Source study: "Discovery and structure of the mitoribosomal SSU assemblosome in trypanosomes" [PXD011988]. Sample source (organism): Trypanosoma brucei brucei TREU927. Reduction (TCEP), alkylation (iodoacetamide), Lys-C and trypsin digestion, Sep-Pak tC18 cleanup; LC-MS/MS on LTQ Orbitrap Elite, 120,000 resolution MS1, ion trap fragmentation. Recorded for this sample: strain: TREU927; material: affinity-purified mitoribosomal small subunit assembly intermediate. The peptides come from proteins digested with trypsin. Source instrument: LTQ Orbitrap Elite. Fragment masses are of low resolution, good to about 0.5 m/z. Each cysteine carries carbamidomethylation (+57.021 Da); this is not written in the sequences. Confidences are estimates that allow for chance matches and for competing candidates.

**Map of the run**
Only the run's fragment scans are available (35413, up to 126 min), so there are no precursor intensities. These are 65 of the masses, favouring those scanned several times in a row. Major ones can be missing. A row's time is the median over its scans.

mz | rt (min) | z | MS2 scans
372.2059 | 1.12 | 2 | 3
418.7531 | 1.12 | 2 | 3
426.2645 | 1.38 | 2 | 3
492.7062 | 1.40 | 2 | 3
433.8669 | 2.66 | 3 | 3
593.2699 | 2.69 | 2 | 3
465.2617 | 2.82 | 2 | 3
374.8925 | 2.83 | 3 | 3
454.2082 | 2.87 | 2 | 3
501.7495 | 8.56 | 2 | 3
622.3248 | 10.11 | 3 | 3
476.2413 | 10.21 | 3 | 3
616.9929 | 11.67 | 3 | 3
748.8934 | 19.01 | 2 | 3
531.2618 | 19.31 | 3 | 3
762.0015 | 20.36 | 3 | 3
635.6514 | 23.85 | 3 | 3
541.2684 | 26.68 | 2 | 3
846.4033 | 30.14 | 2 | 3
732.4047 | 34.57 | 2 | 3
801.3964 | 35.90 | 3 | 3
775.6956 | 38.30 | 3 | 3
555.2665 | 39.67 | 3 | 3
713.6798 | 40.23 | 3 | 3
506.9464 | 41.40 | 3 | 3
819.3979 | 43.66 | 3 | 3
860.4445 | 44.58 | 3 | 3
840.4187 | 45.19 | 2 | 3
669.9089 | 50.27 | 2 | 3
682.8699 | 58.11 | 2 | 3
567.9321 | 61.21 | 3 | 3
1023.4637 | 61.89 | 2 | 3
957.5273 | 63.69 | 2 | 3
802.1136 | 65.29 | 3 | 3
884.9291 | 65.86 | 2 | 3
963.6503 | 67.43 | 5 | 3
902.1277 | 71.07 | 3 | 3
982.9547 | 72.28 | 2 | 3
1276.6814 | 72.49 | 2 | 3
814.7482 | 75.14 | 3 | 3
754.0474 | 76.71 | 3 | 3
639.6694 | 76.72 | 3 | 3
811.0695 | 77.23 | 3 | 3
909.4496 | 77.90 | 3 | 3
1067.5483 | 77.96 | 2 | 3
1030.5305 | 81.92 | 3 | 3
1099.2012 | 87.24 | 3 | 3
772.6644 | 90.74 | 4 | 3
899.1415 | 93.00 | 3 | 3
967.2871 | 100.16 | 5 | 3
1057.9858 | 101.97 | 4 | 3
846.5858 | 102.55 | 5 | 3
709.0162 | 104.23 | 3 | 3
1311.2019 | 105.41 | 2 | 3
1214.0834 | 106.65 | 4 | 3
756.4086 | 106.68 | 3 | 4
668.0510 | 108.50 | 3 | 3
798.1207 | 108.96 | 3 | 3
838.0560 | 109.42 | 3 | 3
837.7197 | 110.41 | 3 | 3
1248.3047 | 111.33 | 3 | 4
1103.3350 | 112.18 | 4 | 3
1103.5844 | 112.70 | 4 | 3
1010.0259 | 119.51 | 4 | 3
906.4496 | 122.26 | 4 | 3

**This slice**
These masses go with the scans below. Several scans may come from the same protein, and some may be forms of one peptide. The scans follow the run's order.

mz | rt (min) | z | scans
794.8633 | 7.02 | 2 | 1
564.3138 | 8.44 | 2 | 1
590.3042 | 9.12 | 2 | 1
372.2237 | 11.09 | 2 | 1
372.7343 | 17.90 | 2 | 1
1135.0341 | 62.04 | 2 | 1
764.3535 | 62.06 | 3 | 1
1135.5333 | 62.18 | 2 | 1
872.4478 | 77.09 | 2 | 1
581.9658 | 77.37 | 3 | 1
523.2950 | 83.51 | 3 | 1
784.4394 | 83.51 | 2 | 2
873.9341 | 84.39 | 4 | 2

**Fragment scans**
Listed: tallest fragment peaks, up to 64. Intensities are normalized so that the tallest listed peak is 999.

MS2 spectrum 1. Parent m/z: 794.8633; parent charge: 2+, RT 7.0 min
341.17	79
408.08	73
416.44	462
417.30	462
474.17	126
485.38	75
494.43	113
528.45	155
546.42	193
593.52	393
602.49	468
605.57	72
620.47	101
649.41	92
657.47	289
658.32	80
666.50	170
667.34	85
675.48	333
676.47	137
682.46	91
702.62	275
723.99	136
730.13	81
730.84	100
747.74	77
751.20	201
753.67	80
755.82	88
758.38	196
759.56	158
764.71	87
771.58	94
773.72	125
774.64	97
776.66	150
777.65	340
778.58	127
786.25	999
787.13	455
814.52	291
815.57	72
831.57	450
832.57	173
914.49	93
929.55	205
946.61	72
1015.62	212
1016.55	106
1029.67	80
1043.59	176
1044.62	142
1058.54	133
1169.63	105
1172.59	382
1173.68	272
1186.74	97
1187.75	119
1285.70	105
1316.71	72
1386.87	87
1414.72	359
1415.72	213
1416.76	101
Marked peaks:
417.30	y3 +LER
546.42	y4 +E
675.48	y5 +E
831.57	y6 +R
416.44	y6++
946.61	y7 +D
602.49	y9++ +QE
702.62	y11++ +AE
758.38	b7
914.49	b8 +R
1043.59	b9 +E
1172.59	b10 +E
1285.70	b11 +L
1414.72	b12 +E
528.45	y4-H2O
657.47	y5-H2O
814.52	y6-NH3
929.55	y7-NH3
1058.54	y8-NH3
593.52	y9-H2O++
786.25	precursor-H2O++
658.32	y5-H2O isotope
676.47	y5 isotope
815.57	y6-NH3 isotope
832.57	y6 isotope
1044.62	b9 isotope
1173.68	b10 isotope
1415.72	b12 isotope
Best candidate: ANAEQEDREELER
Probability correct: 0.99
Runners-up: nothing close
From: Uncharacterized protein (Tb06.4F7.240, Q586A5)

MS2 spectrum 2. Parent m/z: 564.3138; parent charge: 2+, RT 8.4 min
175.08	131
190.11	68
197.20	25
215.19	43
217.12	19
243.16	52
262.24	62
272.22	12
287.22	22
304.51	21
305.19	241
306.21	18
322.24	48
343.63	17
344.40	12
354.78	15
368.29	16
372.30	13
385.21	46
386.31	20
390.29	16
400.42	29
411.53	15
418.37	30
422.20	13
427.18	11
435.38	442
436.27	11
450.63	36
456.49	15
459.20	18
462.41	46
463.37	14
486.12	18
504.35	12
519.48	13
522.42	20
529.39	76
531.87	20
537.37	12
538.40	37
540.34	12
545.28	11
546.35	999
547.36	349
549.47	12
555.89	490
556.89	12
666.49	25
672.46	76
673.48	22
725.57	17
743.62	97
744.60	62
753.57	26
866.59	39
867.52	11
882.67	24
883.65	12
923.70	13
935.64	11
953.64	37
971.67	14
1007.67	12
Marked peaks:
175.08	y1 +R
262.24	y2 +S
462.41	y4 +SL
672.46	y6 +PI
743.62	y7 +A
385.21	b3 +NNR
666.49	b6 +API
753.57	b7 +S
866.59	b8 +L
953.64	b9 +S
882.67	y8-NH3
463.37	y4 isotope
673.48	y6 isotope
867.52	b8 isotope
883.65	y8-NH3 isotope
Best candidate: NNRAPISLSR
Probability correct: 0.70
Runners-up: other (confidence 0.30)
From: Large ribosomal subunit protein eL18 (RPL18-A, P50885), if the peptide is right

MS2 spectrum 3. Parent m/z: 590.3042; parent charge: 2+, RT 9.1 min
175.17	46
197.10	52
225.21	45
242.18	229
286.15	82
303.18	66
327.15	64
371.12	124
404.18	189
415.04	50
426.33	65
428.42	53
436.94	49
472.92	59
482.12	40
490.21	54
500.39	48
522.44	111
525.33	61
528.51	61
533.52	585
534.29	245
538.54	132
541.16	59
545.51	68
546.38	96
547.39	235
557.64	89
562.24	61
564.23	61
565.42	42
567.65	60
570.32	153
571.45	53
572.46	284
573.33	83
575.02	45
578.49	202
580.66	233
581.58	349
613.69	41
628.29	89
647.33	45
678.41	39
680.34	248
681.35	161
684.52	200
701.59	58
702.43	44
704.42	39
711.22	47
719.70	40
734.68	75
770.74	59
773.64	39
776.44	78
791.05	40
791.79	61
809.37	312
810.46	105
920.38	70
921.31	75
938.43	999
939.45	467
Marked peaks:
175.17	y1 +R
303.18	y3 +AG
404.18	y4 +T
680.34	y6 +FE
809.37	y7 +E
938.43	y8 +E
242.18	b2 +LK
371.12	b3 +E
500.39	b4 +E
647.33	b5 +F
776.44	b6 +E
286.15	y3-NH3
921.31	y8-NH3
225.21	b2-NH3
581.58	precursor-H2O++
810.46	y7 isotope
939.45	y8 isotope
Best candidate: LKEEFETAGR
Probability correct: 0.99
Runners-up: nothing close
From: Uncharacterized protein (Tb06.4F7.240, Q586A5)

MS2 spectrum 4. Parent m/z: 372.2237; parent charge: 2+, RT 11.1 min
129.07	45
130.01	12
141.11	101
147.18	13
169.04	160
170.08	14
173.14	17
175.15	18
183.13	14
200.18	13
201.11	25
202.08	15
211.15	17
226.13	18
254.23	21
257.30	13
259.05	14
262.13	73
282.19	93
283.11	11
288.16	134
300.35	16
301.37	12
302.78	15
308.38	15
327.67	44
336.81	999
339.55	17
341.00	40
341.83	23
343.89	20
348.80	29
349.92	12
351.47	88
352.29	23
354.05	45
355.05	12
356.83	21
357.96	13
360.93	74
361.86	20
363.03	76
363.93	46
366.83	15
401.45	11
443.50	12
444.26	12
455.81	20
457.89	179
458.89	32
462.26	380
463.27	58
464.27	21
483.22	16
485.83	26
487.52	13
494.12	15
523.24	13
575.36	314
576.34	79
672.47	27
Marked peaks:
262.13	y2 +SR
462.26	y4 +SL
575.36	y5 +I
288.16	y5++
672.47	y6 +P
336.81	y6++
169.04	b2 +AP
282.19	b3 +I
141.11	a2
254.23	a3
463.27	y4 isotope
576.34	y5 isotope
Best candidate: APISLSR
Probability correct: 0.98
Runners-up: nothing close
From: Large ribosomal subunit protein eL18 (RPL18-A, P50885)

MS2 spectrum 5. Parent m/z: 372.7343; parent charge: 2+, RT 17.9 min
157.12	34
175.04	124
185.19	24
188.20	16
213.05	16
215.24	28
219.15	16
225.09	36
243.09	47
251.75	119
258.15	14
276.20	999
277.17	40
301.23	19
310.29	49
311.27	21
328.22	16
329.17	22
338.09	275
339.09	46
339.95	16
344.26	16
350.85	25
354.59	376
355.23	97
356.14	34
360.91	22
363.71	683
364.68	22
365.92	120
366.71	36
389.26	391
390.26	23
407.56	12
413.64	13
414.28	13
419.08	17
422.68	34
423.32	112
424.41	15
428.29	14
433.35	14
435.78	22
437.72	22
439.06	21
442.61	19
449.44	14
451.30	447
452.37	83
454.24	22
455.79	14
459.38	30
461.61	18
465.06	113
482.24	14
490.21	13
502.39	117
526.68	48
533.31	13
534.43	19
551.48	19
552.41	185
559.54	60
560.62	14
Marked peaks: none
Best candidate: unknown

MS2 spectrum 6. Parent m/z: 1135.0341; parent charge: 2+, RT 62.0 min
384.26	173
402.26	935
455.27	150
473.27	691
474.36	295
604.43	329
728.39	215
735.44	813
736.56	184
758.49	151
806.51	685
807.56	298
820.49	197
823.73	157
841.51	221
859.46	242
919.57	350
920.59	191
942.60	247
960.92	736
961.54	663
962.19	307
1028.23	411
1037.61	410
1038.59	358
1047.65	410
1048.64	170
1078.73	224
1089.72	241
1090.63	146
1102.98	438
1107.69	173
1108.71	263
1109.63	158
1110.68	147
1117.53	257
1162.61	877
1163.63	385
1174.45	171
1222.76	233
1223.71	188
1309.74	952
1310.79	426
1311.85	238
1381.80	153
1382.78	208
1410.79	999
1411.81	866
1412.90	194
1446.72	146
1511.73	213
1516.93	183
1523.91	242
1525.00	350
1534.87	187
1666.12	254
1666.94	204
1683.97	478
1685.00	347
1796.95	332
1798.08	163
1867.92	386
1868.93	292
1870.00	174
Marked peaks:
402.26	y4
473.27	y5 +A
604.43	y6 +M
735.44	y7 +M
806.51	y8 +A
919.57	y9 +L
1047.65	y10 +Q
1162.61	y11 +D
1309.74	y12 +F
1410.79	y13 +T
1523.91	y14 +L
1683.97	y15 +C
1870.00	y17 +GE
1028.23	y20++ +GAG
1078.73	y21++ +T
859.46	b9
1107.69	b11 +TF
1222.76	b12 +D
1534.87	b15 +QLA
1796.95	b17 +MM
1867.92	b18 +A
384.26	y4-H2O
455.27	y5-H2O
728.39	b8-H2O
841.51	b9-H2O
942.60	b10-H2O
1446.72	b14-NH3
474.36	y5 isotope
736.56	y7 isotope
807.56	y8 isotope
920.59	y9 isotope
1048.64	y10 isotope
1163.63	y11 isotope
1223.71	b12 isotope
1310.79	y12 isotope
1411.81	y13 isotope
1685.00	y15 isotope
1798.08	b17 isotope
1868.93	b18 isotope
Best candidate: ITGAGGECLTFDQLAMMAPTGK
Probability correct: 0.99
Runners-up: nothing close
From: Large ribosomal subunit protein eL18 (RPL18-A, P50885)

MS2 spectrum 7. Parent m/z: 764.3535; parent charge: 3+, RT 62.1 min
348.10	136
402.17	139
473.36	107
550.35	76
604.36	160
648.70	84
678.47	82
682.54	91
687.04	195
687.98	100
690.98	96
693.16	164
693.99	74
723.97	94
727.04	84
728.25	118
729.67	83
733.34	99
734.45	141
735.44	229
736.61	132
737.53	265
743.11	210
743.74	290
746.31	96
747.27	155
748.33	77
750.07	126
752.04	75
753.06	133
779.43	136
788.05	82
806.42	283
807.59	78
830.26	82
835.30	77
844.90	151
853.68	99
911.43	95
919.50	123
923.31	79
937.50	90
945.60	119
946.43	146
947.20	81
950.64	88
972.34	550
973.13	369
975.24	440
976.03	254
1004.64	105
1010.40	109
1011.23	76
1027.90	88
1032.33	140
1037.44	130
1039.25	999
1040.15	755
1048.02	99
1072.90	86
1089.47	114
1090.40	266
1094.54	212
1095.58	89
Compared with scan 6, this peptide measures about 21.99 Da heavier. Shared peaks include scan 6's y4, y5, y6, y7, y8 and y9. Shifted by that mass, divided by the ion's charge: that scan's y20++ to 1039.25.
Marked peaks:
402.17	y4
473.36	y5 +A
604.36	y6 +M
735.44	y7 +M
806.42	y8 +A
919.50	y9 +L
853.68	y15++
946.43	y17++ +GE
975.24	y18++ +G
1010.40	y19++ +A
1039.25	y20++ +G
746.31	b8
687.04	b13++
945.60	b18++
728.25	b8-H2O
835.30	b16-H2O++
1089.47	y21++ or b11-H2O
736.61	y7 isotope
807.59	y8 isotope
Best candidate: ITGAGGECLTFDQLAMMAPTGK + a sodium ion in place of a proton (+21.982 Da) (site open)
Probability correct: 0.90
Runners-up: nothing close
From: Large ribosomal subunit protein eL18 (RPL18-A, P50885)

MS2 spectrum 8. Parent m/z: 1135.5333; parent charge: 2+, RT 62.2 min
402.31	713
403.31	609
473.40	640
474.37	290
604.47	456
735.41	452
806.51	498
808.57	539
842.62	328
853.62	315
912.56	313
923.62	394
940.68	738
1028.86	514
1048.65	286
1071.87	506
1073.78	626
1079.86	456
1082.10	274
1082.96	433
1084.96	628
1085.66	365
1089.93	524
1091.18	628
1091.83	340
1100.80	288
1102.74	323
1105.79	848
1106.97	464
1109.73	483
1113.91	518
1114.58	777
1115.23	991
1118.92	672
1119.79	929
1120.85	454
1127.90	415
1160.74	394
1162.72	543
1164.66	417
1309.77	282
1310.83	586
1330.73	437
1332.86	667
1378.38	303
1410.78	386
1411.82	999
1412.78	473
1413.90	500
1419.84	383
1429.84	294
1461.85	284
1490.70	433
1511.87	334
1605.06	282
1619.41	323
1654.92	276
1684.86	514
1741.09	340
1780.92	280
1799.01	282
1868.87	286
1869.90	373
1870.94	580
Relative to scan 6, the neutral mass is about 1.00 Da heavier. The peaks in common include scan 6's y4, y5, y6, y7 and y8.
Marked peaks:
402.31	y4
473.40	y5 +A
604.47	y6 +M
735.41	y7 +M
806.51	y8 +A
1048.65	y10 +Q[+0.9840]L
1310.83	y12 +FD
1411.82	y13 +T
1684.86	y15 +CL
1870.94	y17 +GE
1028.86	y20++ +GAG
1868.87	b18
1780.92	b17-NH3
1412.78	y13 isotope
1869.90	b18 isotope
Best candidate: ITGAGGECLTFDQ[+0.9840]LAMMAPTGK
Probability correct: 0.90
Runners-up: nothing close
From: Large ribosomal subunit protein eL18 (RPL18-A, P50885)

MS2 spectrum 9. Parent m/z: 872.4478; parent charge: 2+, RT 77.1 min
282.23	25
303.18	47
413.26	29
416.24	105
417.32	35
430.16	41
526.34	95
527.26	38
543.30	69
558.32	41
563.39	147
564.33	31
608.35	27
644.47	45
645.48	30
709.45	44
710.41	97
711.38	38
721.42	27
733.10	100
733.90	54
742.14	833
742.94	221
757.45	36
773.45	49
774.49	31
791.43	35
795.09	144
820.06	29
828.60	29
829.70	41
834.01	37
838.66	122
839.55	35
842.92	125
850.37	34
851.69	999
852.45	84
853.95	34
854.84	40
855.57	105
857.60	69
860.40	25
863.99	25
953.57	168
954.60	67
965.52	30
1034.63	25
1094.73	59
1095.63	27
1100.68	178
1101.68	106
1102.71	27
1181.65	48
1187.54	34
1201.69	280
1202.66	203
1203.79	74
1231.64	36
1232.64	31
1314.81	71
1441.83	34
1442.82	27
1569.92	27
Marked peaks:
303.18	y2 +QR
416.24	y3 +I
563.39	y4 +F
710.41	y5 +F
838.66	y6 +Q
953.57	y7 +D
1100.68	y8 +F
1201.69	y9 +T
1314.81	y10 +L
742.14	y12++ +PA
430.16	b4
543.30	b5 +L
644.47	b6 +T
791.43	b7 +F
1034.63	b9 +DQ
1181.65	b10 +F
1441.83	b12 +FI
1569.92	b13 +Q
733.10	y12-H2O++
413.26	b4-NH3
526.34	b5-NH3
773.45	b7-H2O
417.32	y3 isotope
527.26	b5-NH3 isotope
564.33	y4 isotope
711.38	y5 isotope
839.55	y6 isotope
954.60	y7 isotope
1101.68	y8 isotope
1202.66	y9 isotope
1442.82	b12 isotope
Best candidate: FNPALTFDQFFIQR
Probability correct: 0.99
Runners-up: nothing close
From: Uncharacterized protein (Tb06.4F7.240, Q586A5)

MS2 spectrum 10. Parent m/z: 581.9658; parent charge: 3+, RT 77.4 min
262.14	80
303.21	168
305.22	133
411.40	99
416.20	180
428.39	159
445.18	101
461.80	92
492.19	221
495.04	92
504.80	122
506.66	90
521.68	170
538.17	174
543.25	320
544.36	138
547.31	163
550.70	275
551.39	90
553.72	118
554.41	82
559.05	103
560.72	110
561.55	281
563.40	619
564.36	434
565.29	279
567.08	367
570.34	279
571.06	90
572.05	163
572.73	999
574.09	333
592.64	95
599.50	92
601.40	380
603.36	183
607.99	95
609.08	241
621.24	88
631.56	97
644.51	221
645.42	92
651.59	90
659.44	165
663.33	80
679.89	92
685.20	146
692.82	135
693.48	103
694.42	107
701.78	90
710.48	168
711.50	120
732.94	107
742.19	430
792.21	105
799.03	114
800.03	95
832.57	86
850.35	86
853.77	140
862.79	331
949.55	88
Same neutral mass as scan 9, at another charge and at about the same time. The peaks in common include scan 9's b5, b6, y2, y3, y4, y5 and y12++.
Marked peaks:
303.21	y2 +QR
416.20	y3 +I
563.40	y4 +F
710.48	y5 +F
601.40	y9++
742.19	y12++ +PAL
799.03	y13++ +N
262.14	b2 +FN
543.25	b5 +PAL
644.51	b6 +T
693.48	y11++ or y5-NH3
544.36	b5 isotope
645.42	b6 isotope
Best candidate: FNPALTFDQFFIQR
Probability correct: 0.99
Runners-up: nothing close
From: Uncharacterized protein (Tb06.4F7.240, Q586A5)

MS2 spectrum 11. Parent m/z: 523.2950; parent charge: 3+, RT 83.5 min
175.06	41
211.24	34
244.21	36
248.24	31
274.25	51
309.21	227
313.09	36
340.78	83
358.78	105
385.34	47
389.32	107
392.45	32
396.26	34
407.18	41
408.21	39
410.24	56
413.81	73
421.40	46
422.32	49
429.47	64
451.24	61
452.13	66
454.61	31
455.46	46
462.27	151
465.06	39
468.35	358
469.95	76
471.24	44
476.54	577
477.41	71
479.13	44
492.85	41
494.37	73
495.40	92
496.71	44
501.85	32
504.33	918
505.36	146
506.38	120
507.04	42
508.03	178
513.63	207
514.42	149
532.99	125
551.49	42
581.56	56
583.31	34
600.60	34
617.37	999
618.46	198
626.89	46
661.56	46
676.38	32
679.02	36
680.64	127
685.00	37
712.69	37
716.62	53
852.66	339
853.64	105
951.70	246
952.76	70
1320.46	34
Marked peaks:
274.25	y2 +VR
389.32	y3 +D
504.33	y4 +D
617.37	y5 +L
309.21	y5++
716.62	y6 +V
358.78	y6++
494.37	y9++ +VGD
600.60	y11++ +VI
468.35	b5
680.64	b7 +IV
340.78	b7++
852.66	b9 +GD
951.70	b10 +V
476.54	b10++
532.99	b11++ +L
505.36	y4 isotope
618.46	y5 isotope
853.64	b9 isotope
952.76	b10 isotope
Best candidate: SPIAVIVGDVLDDVR
Probability correct: 0.99
Runners-up: nothing close
From: Large ribosomal subunit protein eL18 (RPL18-A, P50885)

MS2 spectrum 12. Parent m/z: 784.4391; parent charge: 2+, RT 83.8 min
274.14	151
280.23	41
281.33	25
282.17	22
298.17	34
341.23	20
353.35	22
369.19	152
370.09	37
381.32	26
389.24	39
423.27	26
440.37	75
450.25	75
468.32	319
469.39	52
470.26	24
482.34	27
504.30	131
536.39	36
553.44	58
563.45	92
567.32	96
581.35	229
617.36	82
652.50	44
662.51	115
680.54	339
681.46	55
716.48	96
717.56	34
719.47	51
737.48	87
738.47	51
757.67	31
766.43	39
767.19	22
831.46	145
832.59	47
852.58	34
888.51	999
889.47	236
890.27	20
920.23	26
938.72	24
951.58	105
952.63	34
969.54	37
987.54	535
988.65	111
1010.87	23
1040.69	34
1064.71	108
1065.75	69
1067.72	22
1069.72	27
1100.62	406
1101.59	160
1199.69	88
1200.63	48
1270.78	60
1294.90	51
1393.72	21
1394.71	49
The same neutral mass as scan 11, at another charge and at about the same time. The peaks in common include that scan's b7, b9, b10, y2, y3, y4, y5 and y6.
Marked peaks:
274.14	y2 +VR
389.24	y3 +D
504.30	y4 +D
617.36	y5 +L
716.48	y6 +V
831.46	y7 +D
888.51	y8 +G
987.54	y9 +V
1100.62	y10 +I
1199.69	y11 +V
1270.78	y12 +A
298.17	b3 +SPI
369.19	b4 +A
468.32	b5 +V
581.35	b6 +I
680.54	b7 +V
737.48	b8 +G
852.58	b9 +D
951.58	b10 +V
1064.71	b11 +L
1393.72	b14 +DDV
969.54	y9-H2O
280.23	b3-H2O
450.25	b5-H2O
563.45	b6-H2O
662.51	b7-H2O
719.47	b8-H2O
341.23	a4
440.37	a5
553.44	a6
652.50	a7
370.09	b4 isotope
469.39	b5 isotope
681.46	b7 isotope
717.56	y6 isotope
738.47	b8 isotope
832.59	y7 isotope
889.47	y8 isotope
952.63	b10 isotope
988.65	y9 isotope
1065.75	b11 isotope
1101.59	y10 isotope
1200.63	y11 isotope
Best candidate: SPIAVIVGDVLDDVR
Probability correct: 0.99
Runners-up: nothing close
From: Large ribosomal subunit protein eL18 (RPL18-A, P50885)

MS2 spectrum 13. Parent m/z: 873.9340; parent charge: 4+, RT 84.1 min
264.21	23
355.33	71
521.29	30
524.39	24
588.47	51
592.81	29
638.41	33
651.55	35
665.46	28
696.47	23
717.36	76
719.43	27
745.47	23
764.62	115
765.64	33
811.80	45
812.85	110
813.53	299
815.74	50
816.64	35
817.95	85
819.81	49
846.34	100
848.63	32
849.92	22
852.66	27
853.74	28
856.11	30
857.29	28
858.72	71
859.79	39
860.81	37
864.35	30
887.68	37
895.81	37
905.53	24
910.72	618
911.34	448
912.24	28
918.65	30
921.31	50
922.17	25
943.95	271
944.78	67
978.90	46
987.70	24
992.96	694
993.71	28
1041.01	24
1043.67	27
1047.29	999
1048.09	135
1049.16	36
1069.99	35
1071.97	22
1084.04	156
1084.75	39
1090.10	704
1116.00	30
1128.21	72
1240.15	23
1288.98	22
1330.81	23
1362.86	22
Marked peaks: none
Best candidate: no peptide assigned

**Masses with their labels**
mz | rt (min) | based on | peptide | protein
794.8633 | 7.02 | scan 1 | ANAEQEDREELER | Tb06.4F7.240
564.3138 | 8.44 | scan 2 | NNRAPISLSR (uncertain) | RPL18-A, if the peptide is right
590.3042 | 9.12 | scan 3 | LKEEFETAGR | Tb06.4F7.240
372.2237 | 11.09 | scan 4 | APISLSR | RPL18-A
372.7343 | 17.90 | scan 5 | unlabelled | -
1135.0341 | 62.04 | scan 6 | ITGAGGECLTFDQLAMMAPTGK | RPL18-A
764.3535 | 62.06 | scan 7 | ITGAGGECLTFDQLAMMAPTGK plus a sodium ion in place of a proton (+21.982 Da), site not determined | RPL18-A
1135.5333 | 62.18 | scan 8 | ITGAGGECLTFDQ[+0.9840]LAMMAPTGK | RPL18-A
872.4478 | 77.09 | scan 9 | FNPALTFDQFFIQR | Tb06.4F7.240
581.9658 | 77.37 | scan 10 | FNPALTFDQFFIQR | Tb06.4F7.240
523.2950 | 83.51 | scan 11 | SPIAVIVGDVLDDVR | RPL18-A
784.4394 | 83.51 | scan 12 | SPIAVIVGDVLDDVR | RPL18-A
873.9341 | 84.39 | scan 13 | unlabelled | -

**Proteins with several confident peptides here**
- Scans 1, 3, 9 and 10: 3 peptides of Uncharacterized protein (Tb06.4F7.240, Q586A5). These scans cover residues 45-57 and 160-183 of its 261 residues.
- Scans 4, 6, 7, 8, 11 and 12: 3 peptides of Large ribosomal subunit protein eL18 (RPL18-A, P50885). These scans cover residues 60-66, 84-98 and 120-141 of its 193 residues. Scan 2 may belong here too.